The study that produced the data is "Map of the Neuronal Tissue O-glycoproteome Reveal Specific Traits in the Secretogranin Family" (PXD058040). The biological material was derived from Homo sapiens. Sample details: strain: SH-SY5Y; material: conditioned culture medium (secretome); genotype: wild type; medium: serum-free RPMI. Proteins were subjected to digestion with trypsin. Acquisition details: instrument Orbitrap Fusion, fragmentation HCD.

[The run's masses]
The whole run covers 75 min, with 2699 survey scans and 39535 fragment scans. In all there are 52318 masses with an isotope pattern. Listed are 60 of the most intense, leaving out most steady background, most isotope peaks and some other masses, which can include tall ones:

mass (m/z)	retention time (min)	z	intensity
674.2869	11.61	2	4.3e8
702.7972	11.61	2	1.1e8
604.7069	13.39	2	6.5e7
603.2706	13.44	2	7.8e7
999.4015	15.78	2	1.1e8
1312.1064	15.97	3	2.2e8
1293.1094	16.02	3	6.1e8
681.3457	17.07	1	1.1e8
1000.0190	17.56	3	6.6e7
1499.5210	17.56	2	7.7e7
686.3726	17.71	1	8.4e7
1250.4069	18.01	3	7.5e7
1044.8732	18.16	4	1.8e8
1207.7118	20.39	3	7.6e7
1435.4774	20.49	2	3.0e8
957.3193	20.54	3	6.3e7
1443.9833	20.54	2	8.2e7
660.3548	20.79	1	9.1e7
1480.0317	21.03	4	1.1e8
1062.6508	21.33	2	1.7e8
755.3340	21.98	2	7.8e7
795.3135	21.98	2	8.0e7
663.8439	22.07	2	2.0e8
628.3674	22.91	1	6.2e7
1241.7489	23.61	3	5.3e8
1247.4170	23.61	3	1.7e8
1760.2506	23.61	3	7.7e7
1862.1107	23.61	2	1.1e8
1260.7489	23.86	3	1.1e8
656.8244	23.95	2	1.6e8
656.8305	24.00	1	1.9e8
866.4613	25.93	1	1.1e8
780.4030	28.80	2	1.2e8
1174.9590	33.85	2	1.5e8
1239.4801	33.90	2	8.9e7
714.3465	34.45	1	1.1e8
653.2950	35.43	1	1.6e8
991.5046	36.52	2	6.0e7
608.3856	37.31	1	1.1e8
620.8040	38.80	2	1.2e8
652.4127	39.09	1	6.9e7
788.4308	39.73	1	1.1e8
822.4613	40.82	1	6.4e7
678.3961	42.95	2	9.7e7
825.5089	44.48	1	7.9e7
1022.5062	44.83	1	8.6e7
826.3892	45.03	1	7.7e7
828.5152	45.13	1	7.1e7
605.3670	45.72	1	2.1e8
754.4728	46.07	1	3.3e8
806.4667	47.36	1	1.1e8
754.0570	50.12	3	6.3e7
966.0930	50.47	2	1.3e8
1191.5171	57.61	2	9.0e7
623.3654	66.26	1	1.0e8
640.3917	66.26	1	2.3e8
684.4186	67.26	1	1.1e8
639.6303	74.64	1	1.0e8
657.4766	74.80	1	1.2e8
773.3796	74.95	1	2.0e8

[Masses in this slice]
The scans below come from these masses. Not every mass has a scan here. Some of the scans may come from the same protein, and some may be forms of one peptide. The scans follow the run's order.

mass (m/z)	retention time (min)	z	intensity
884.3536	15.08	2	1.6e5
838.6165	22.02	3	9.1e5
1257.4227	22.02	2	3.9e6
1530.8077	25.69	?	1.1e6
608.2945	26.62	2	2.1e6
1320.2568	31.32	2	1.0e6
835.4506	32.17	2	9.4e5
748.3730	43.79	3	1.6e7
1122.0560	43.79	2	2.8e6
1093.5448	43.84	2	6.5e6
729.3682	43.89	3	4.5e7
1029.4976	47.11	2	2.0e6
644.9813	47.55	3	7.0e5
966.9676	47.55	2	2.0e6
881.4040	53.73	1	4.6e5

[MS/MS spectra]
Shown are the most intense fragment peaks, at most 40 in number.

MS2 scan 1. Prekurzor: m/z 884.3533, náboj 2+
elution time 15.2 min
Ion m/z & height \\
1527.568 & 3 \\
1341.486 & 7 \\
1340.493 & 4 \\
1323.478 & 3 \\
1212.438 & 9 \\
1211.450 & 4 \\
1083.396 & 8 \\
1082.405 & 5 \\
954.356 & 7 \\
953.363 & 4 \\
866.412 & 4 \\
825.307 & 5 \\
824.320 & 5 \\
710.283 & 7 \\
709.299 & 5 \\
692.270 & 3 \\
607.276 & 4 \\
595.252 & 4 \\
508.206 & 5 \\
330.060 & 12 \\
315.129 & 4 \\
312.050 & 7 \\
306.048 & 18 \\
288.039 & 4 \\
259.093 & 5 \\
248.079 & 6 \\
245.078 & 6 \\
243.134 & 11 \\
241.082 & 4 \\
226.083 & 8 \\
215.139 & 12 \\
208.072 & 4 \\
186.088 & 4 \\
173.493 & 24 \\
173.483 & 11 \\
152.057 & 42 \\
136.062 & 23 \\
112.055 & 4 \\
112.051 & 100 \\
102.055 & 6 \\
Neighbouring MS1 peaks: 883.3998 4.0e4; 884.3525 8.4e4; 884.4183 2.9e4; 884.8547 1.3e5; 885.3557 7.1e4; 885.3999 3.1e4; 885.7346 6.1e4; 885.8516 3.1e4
Possible sequences: {"LEGQEEEEDNRDSSM": "fairly confident"}
Matched peaks: 595.252 -> y5, 709.299 -> y6, 824.320 -> y7, 953.363 -> y8, 1082.405 -> y9, 1211.450 -> y10, 1340.493 -> y11, 243.134 -> b2, 692.270 -> y6-NH3, 215.139 -> a2, 102.055 -> immonium E, 1341.486 -> y11 isotope

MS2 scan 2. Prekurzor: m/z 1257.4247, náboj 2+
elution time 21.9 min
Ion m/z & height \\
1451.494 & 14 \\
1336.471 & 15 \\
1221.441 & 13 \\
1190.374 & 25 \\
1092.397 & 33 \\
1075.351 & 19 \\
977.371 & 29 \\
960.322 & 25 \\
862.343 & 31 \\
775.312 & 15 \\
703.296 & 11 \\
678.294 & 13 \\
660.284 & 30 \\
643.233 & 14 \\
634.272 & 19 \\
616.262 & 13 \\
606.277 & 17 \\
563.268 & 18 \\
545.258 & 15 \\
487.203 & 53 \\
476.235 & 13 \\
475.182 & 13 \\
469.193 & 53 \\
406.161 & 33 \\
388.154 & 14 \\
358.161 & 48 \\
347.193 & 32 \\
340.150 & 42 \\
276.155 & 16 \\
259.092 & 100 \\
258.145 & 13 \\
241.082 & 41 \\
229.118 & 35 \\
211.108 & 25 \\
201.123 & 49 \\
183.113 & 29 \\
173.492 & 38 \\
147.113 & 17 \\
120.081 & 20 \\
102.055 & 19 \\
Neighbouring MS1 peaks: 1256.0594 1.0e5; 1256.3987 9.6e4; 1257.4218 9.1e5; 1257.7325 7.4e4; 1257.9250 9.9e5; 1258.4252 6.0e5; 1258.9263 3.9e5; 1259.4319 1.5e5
Possible sequences: {"EVEEFSEDDDEDDSDDS[+79.9663]EAEK": "fairly confident", "EVEEFSEDDDEDDS[+79.9663]DDSEAEK": "doubtful"}
Positional isomers that this scan does not fully resolve.
Matched peaks for the first candidate: 147.113 -> y1, 276.155 -> y2, 347.193 -> y3, 476.235 -> y4, 643.233 -> y5, 960.322 -> y8, 1075.351 -> y9, 1190.374 -> y10, 229.118 -> b2, 358.161 -> b3, 487.203 -> b4, 634.272 -> b5, 258.145 -> y2-H2O, 545.258 -> y5-H3PO4, 660.284 -> y6-H3PO4, 775.312 -> y7-H3PO4, 862.343 -> y8-H3PO4, 977.371 -> y9-H3PO4, 1092.397 -> y10-H3PO4, 1221.441 -> y11-H3PO4, 1336.471 -> y12-H3PO4, 1451.494 -> y13-H3PO4, 211.108 -> b2-H2O, 340.150 -> b3-H2O, 469.193 -> b4-H2O, 616.262 -> b5-H2O, 703.296 -> b6-H2O, 102.055 -> a1, 201.123 -> a2, 606.277 -> a5, 241.082 -> int. EE-H2O, 259.092 -> int. EE, 388.154 -> int. EEF-H2O, 406.161 -> int. EEF, 120.081 -> immonium F

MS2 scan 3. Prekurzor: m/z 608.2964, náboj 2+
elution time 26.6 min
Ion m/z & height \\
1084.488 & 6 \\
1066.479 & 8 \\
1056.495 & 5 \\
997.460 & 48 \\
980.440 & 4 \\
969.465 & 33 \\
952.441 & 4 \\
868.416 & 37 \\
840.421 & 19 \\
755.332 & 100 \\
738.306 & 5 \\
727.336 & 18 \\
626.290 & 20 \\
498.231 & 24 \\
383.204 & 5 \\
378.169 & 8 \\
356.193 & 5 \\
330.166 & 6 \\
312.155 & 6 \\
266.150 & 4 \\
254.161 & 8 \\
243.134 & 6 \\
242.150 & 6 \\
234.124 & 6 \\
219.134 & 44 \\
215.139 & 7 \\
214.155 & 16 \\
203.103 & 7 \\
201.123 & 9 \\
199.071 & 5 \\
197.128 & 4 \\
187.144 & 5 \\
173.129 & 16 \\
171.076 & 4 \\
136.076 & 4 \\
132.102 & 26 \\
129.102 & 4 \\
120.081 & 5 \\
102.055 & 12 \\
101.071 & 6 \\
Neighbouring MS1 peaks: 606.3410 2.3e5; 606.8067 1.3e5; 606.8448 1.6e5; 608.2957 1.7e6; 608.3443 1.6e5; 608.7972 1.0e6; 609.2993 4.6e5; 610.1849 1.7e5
Possible sequences: {"RPEDQELESL": "confident"}
Matched peaks: 132.102 -> y1, 219.134 -> y2, 254.161 -> b2, 383.204 -> b3, 498.231 -> b4, 626.290 -> b5, 755.332 -> b6, 378.169 -> b6^2, 868.416 -> b7, 997.460 -> b8, 1084.488 -> b9, 201.123 -> y2-H2O, 330.166 -> y3-H2O, 738.306 -> b6-NH3, 980.440 -> b8-NH3, 1066.479 -> b9-H2O, 727.336 -> a6, 840.421 -> a7, 969.465 -> a8, 1056.495 -> a9, 215.139 -> int. EL-CO, 243.134 -> int. EL, 101.071 -> immonium Q, 102.055 -> immonium E

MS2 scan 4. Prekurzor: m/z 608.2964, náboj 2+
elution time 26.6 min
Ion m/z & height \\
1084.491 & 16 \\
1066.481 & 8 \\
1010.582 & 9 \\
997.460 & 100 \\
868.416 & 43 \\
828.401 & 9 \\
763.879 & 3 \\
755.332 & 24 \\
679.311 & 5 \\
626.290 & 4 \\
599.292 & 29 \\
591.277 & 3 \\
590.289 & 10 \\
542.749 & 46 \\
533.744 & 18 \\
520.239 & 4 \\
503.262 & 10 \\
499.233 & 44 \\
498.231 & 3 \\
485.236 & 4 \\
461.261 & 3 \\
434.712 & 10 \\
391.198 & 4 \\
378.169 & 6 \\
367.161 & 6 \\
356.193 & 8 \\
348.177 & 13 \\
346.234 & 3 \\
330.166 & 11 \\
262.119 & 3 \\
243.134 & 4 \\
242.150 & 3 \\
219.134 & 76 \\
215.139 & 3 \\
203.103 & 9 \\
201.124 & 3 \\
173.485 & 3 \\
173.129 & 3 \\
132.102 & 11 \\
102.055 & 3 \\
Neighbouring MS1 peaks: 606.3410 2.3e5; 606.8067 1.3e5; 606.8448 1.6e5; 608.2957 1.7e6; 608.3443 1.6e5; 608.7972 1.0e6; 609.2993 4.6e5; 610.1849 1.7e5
The same precursor as scan 3 and at about the same time. Recurring here: scan 3's b5, b6, b6^2, b7, b8, b9, y1 and y2.
Possible sequences: {"RPEDQELESL": "confident"}
Matched peaks: 132.102 -> y1, 219.134 -> y2, 348.177 -> y3, 461.261 -> y4, 498.231 -> b4, 626.290 -> b5, 755.332 -> b6, 378.169 -> b6^2, 868.416 -> b7, 434.712 -> b7^2, 997.460 -> b8, 499.233 -> b8^2, 1084.491 -> b9, 542.749 -> b9^2, 201.124 -> y2-H2O, 330.166 -> y3-H2O, 1066.481 -> b9-H2O, 533.744 -> b9-H2O^2, 599.292 -> p-H2O^2, 215.139 -> int. EL-CO, 243.134 -> int. EL, 102.055 -> immonium E

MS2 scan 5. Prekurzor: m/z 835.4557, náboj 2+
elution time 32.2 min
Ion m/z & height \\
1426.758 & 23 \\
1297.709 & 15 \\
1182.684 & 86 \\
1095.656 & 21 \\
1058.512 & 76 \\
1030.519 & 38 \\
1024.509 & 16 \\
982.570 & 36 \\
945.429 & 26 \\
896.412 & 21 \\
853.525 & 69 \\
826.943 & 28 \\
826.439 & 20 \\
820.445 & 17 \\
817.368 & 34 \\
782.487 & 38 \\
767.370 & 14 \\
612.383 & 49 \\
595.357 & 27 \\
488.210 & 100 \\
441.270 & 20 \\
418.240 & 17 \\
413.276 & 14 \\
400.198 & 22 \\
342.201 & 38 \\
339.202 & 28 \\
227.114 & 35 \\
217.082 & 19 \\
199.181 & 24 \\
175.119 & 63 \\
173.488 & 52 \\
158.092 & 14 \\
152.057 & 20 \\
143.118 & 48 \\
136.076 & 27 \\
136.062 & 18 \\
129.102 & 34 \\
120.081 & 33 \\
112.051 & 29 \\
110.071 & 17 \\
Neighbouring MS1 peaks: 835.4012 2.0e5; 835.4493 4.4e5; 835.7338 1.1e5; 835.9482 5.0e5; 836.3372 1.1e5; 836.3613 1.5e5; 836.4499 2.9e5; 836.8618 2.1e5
Possible sequences: {"SREDSLEAGLPLQVR": "fairly confident"}
Matched peaks: 175.119 -> y1, 612.383 -> y5, 782.487 -> y7, 853.525 -> y8, 982.570 -> y9, 1095.656 -> y10, 1182.684 -> y11, 1297.709 -> y12, 1426.758 -> y13, 488.210 -> b4, 817.368 -> b7, 945.429 -> b9, 1058.512 -> b10, 158.092 -> y1-NH3, 595.357 -> y5-NH3, 227.114 -> b2-NH3, 1030.519 -> a10, 826.439 -> p-H2O^2, 339.202 -> int. PLQ, 826.943 -> p-H2O^2 isotope

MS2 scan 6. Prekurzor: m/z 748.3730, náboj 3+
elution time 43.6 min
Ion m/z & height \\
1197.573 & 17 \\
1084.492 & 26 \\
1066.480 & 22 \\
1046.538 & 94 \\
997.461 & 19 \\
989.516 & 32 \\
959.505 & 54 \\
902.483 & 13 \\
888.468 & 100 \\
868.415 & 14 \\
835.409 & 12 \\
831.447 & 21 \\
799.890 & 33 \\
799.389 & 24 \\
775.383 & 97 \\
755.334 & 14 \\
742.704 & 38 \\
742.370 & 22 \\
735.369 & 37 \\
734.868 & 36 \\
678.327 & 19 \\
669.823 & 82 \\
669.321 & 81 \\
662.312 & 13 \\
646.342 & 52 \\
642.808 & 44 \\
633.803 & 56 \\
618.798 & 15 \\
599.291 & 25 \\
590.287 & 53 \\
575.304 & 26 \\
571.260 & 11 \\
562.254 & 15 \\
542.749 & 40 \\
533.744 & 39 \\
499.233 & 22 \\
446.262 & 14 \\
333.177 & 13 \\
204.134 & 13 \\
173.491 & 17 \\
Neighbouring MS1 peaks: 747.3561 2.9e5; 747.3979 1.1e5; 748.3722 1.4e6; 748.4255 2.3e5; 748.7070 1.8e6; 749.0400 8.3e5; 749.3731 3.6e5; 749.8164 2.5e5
Compared with scan 3, this peptide measures about 1027.52 Da heavier. Shared peaks include scan 3's b6, b7, b8 and b9.
Possible sequences: {"RPEDQELESLSAIEAELEK[+57.0215]": "leaning", "RPEDQELESLSAIEAELE[+57.0215]K": "doubtful"}
Positional isomers that this scan does not fully resolve.
Matched peaks for the first candidate: 204.134 -> y1, 333.177 -> y2, 446.262 -> y3, 575.304 -> y4, 646.342 -> y5, 775.383 -> y6, 888.468 -> y7, 959.505 -> y8, 1046.538 -> y9, 755.334 -> b6, 868.415 -> b7, 997.461 -> b8, 499.233 -> b8^2, 1084.492 -> b9, 542.749 -> b9^2, 1197.573 -> b10, 599.291 -> b10^2, 642.808 -> b11^2, 678.327 -> b12^2, 734.868 -> b13^2, 799.389 -> b14^2, 1066.480 -> b9-H2O, 533.744 -> b9-H2O^2, 590.287 -> b10-H2O^2, 633.803 -> b11-H2O^2, 669.321 -> b12-H2O^2, 742.370 -> p-H2O^3, 742.704 -> p-NH3^3, 669.823 -> b12-H2O^2 isotope, 735.369 -> b13^2 isotope, 799.890 -> b14^2 isotope

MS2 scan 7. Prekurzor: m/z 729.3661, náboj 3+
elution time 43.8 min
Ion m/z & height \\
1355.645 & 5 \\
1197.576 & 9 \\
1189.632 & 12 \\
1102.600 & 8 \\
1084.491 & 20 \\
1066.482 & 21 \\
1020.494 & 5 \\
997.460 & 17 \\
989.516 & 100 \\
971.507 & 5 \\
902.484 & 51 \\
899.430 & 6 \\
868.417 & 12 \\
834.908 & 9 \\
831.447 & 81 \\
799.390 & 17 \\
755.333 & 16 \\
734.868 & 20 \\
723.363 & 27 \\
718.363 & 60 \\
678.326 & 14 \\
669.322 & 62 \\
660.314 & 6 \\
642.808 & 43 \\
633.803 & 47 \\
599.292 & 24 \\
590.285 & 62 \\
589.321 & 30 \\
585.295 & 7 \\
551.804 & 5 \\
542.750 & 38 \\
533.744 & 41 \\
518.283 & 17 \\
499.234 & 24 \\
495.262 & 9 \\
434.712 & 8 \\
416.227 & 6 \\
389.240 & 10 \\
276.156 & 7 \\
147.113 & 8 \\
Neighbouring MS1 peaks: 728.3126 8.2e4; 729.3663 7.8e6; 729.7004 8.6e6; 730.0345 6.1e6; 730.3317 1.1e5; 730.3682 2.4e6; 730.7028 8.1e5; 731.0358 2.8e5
Relative to scan 3, the neutral mass is about 970.50 Da heavier. Recurring here: scan 3's b6, b7, b8 and b9. Moved by the same mass: scan 3's y1 to 1102.600 (y10 here), y2 to 1189.632 (y11 here).
Possible sequences: {"RPEDQELESLSAIEAELEK": "fairly confident"}
Matched peaks: 147.113 -> y1, 276.156 -> y2, 389.240 -> y3, 518.283 -> y4, 589.321 -> y5, 718.363 -> y6, 831.447 -> y7, 416.227 -> y7^2, 902.484 -> y8, 989.516 -> y9, 495.262 -> y9^2, 1102.600 -> y10, 551.804 -> y10^2, 1189.632 -> y11, 755.333 -> b6, 868.417 -> b7, 434.712 -> b7^2, 997.460 -> b8, 499.234 -> b8^2, 1084.491 -> b9, 542.750 -> b9^2, 1197.576 -> b10, 599.292 -> b10^2, 642.808 -> b11^2, 1355.645 -> b12, 678.326 -> b12^2, 734.868 -> b13^2, 799.390 -> b14^2, 834.908 -> b15^2, 899.430 -> b16^2, 1020.494 -> b18^2, 971.507 -> y9-H2O, 1066.482 -> b9-H2O, 533.744 -> b9-H2O^2, 590.285 -> b10-H2O^2, 633.803 -> b11-H2O^2, 669.322 -> b12-H2O^2, 723.363 -> p-H2O^3

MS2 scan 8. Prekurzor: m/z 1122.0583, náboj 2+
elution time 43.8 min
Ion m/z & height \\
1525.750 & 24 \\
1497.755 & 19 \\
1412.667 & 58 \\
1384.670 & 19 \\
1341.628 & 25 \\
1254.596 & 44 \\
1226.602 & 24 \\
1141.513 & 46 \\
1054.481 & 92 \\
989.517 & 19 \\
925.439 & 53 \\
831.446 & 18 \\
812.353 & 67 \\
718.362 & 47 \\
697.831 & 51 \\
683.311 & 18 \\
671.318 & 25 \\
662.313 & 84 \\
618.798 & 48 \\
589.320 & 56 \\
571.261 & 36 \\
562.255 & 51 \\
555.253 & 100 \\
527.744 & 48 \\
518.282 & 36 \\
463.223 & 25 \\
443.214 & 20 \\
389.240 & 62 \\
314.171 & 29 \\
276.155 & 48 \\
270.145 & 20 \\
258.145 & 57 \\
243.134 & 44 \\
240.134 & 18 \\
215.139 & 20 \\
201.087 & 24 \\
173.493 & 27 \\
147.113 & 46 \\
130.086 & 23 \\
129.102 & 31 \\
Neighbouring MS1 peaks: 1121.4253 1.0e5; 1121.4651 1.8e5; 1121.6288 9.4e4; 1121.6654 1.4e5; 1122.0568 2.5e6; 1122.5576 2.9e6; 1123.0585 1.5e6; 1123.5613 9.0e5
Against scan 7, the neutral mass is about 57.03 Da heavier. The peaks in common include scan 7's y1, y2, y3, y4, y5, y6, y7 and y9. Shifted by that mass, divided by the ion's charge: scan 7's b6 to 812.353, b7 to 925.439, b8 to 1054.481, b9 to 1141.513, b9^2 to 571.261.
Possible sequences: {"[+57.0215]-RPEDQELESLSAIEAELEK": "tentative"}
Matched peaks: 147.113 -> y1, 276.155 -> y2, 389.240 -> y3, 518.282 -> y4, 589.320 -> y5, 718.362 -> y6, 831.446 -> y7, 989.517 -> y9, 555.253 -> b4, 683.311 -> b5, 812.353 -> b6, 925.439 -> b7, 1054.481 -> b8, 1141.513 -> b9, 571.261 -> b9^2, 1254.596 -> b10, 1341.628 -> b11, 671.318 -> b11^2, 1412.667 -> b12, 1525.750 -> b13, 129.102 -> y1-H2O, 130.086 -> y1-NH3, 258.145 -> y2-H2O, 562.255 -> b9-H2O^2, 618.798 -> b10-H2O^2, 662.313 -> b11-H2O^2, 697.831 -> b12-H2O^2, 1226.602 -> a10, 1384.670 -> a12, 1497.755 -> a13, 201.087 -> int. EA, 215.139 -> int. EL-CO, 243.134 -> int. EL, 314.171 -> int. AIE, 443.214 -> int. IEAE

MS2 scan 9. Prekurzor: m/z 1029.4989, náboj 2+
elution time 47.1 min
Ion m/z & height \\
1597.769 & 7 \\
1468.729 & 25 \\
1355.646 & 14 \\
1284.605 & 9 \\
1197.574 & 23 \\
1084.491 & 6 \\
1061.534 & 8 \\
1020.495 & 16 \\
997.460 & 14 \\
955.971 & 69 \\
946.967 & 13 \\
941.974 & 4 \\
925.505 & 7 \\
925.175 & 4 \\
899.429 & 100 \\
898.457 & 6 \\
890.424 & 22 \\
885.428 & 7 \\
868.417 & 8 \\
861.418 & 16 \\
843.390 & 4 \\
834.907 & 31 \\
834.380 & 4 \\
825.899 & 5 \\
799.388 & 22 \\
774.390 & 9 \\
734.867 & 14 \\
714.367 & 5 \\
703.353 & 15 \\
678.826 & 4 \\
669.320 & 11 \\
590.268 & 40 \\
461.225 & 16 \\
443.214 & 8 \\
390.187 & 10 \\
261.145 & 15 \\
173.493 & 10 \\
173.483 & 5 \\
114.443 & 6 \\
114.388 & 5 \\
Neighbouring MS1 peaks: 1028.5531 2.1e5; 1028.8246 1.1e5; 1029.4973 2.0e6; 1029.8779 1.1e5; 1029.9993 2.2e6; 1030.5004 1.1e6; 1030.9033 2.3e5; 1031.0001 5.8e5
Relative to scan 7, this peptide measures about 128.09 Da lighter. Recurring here: that scan's b8, b9, b10, b12, b13^2, b14^2, b15^2 and b16^2. Moved by the same mass: scan 7's y3 to 261.145 (y2 here), y4 to 390.187 (y3 here), y5 to 461.225 (y4 here), y6 to 590.268 (y5 here), y7 to 703.353 (y6 here).
Possible sequences: {"RPEDQELESLSAIEAELE": "confident"}
Matched peaks: 261.145 -> y2, 390.187 -> y3, 461.225 -> y4, 590.268 -> y5, 703.353 -> y6, 774.390 -> y7, 861.418 -> y8, 1061.534 -> y10, 868.417 -> b7, 997.460 -> b8, 1084.491 -> b9, 1197.574 -> b10, 1284.605 -> b11, 1355.646 -> b12, 1468.729 -> b13, 734.867 -> b13^2, 1597.769 -> b14, 799.388 -> b14^2, 834.907 -> b15^2, 899.429 -> b16^2, 955.971 -> b17^2, 443.214 -> y4-H2O, 669.320 -> b12-H2O^2, 825.899 -> b15-H2O^2, 890.424 -> b16-H2O^2, 946.967 -> b17-H2O^2, 1020.495 -> p-H2O^2

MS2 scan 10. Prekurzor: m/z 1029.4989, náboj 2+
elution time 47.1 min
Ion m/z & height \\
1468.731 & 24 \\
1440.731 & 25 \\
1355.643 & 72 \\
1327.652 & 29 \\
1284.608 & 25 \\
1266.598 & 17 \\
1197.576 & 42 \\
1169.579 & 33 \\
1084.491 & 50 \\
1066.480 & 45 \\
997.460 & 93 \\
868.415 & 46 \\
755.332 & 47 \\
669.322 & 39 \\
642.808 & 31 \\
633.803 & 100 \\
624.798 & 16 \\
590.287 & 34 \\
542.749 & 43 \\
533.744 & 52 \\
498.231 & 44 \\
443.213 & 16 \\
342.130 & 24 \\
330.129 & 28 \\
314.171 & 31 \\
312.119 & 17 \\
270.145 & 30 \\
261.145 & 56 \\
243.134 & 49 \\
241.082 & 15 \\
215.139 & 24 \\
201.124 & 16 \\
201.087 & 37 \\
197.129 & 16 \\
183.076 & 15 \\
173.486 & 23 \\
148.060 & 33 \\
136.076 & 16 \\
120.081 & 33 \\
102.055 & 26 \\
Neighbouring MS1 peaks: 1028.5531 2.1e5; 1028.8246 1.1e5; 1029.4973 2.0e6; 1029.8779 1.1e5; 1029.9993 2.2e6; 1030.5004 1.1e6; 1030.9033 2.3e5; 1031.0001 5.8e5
The same precursor as scan 9 and at about the same time. Shared peaks include that scan's b7, b8, b9, b10, b11, b12, b13 and y2.
Possible sequences: {"RPEDQELESLSAIEAELE": "confident"}
Matched peaks: 148.060 -> y1, 261.145 -> y2, 498.231 -> b4, 755.332 -> b6, 868.415 -> b7, 997.460 -> b8, 1084.491 -> b9, 542.749 -> b9^2, 1197.576 -> b10, 1284.608 -> b11, 642.808 -> b11^2, 1355.643 -> b12, 1468.731 -> b13, 243.134 -> y2-H2O, 443.213 -> y4-H2O, 1066.480 -> b9-H2O, 533.744 -> b9-H2O^2, 590.287 -> b10-H2O^2, 1266.598 -> b11-H2O, 633.803 -> b11-H2O^2, 669.322 -> b12-H2O^2, 1169.579 -> a10, 1327.652 -> a12, 1440.731 -> a13, 183.076 -> int. EA-H2O, 201.087 -> int. EA, 201.124 -> int. SL, 312.119 -> int. EAE-H2O, 314.171 -> int. AIE, 330.129 -> int. EAE, 342.130 -> int. PED, 102.055 -> immonium E

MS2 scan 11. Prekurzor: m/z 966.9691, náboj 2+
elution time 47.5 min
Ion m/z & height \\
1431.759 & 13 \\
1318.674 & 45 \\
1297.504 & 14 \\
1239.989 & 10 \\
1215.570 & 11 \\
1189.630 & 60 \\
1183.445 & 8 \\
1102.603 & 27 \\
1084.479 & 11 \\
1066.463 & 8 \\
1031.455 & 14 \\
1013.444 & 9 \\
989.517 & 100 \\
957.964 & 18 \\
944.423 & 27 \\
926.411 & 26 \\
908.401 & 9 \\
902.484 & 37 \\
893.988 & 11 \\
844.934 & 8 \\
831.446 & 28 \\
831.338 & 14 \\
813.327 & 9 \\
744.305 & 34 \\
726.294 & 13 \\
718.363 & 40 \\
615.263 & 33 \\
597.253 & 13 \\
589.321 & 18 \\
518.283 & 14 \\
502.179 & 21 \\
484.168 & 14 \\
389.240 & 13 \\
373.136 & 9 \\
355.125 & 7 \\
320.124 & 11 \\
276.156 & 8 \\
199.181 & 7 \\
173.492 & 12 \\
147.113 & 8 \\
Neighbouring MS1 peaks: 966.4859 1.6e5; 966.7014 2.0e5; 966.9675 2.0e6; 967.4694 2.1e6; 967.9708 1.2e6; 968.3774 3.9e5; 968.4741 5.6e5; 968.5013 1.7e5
Relative to scan 7, this peptide measures about 253.15 Da lighter. Recurring here: that scan's y4, y5, y6, y7, y8, y9, y10 and y11. Shifted by that mass: that scan's b6 to 502.179 (b4 here), b7 to 615.263 (b5 here), b8 to 744.305 (b6 here), b9 to 831.338 (b7 here), b10 to 944.423 (b8 here).
Possible sequences: {"EDQELESLSAIEAELEK": "confident"}
Matched peaks: 147.113 -> y1, 276.156 -> y2, 389.240 -> y3, 518.283 -> y4, 589.321 -> y5, 718.363 -> y6, 831.446 -> y7, 902.484 -> y8, 989.517 -> y9, 1102.603 -> y10, 1189.630 -> y11, 1318.674 -> y12, 1431.759 -> y13, 844.934 -> y15^2, 373.136 -> b3, 502.179 -> b4, 615.263 -> b5, 744.305 -> b6, 831.338 -> b7, 944.423 -> b8, 1031.455 -> b9, 1215.570 -> b11, 355.125 -> b3-H2O, 484.168 -> b4-H2O, 597.253 -> b5-H2O, 726.294 -> b6-H2O, 813.327 -> b7-H2O, 926.411 -> b8-H2O, 1013.444 -> b9-H2O, 1084.479 -> b10-H2O, 957.964 -> p-H2O^2

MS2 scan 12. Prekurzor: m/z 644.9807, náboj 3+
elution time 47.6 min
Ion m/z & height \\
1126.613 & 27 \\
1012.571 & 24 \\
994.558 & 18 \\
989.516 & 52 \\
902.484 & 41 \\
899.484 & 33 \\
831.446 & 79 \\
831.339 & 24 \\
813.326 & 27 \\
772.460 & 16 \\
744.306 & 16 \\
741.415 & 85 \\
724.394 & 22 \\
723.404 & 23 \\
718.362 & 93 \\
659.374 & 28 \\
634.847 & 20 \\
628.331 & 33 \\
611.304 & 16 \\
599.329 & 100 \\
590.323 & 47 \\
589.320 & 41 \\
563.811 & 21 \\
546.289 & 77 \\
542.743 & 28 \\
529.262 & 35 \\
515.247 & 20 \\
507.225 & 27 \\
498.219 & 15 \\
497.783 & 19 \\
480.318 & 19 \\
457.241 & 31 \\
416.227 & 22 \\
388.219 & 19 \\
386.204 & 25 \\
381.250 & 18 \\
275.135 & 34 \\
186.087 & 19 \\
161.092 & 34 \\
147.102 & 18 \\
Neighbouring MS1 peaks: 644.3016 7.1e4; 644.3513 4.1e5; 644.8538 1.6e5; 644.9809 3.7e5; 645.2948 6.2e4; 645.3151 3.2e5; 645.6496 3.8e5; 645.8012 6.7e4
Same neutral mass as scan 11, at another charge and at about the same time. Shared peaks include that scan's b6, b7, y5, y6, y7, y8 and y9.
Possible sequences: {"EDQELESLSAIEAELEK": "fairly confident"}
Matched peaks: 589.320 -> y5, 718.362 -> y6, 831.446 -> y7, 416.227 -> y7^2, 902.484 -> y8, 989.516 -> y9, 744.306 -> b6, 831.339 -> b7, 813.326 -> b7-H2O

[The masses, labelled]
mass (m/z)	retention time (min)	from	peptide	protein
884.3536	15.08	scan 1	LEGQEEEEDNRDSSM	CHGA
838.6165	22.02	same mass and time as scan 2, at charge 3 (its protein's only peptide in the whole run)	EVEEFSEDDDEDDSDDS[+79.9663]EAEK (site uncertain)	WBP11 (rests on one peptide)
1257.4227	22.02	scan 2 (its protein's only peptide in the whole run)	EVEEFSEDDDEDDSDDS[+79.9663]EAEK (site uncertain)	WBP11 (rests on one peptide)
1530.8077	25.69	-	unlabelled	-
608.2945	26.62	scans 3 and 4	RPEDQELESL	CHGA
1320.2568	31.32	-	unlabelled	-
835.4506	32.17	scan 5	SREDSLEAGLPLQVR	CHGA
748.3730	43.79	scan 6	RPEDQELESLSAIEAELEK[+57.0215] (uncertain)	CHGA, if the peptide is right
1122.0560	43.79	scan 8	[+57.0215]-RPEDQELESLSAIEAELEK (uncertain)	CHGA, if the peptide is right
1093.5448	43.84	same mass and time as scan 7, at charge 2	RPEDQELESLSAIEAELEK	CHGA
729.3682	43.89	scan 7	RPEDQELESLSAIEAELEK	CHGA
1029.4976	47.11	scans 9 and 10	RPEDQELESLSAIEAELE	CHGA
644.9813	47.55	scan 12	EDQELESLSAIEAELEK	CHGA
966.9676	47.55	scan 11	EDQELESLSAIEAELEK	CHGA
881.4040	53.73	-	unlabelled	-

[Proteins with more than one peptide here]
- Scans 1, 3, 4, 5, 7, 9, 10, 11 and 12: 6 peptides of Chromogranin-A (CHGA, P10645). These scans cover residues 358-372, 398-412 and 428-446 of its 457 residues. Scans 6 and 8 may belong here too.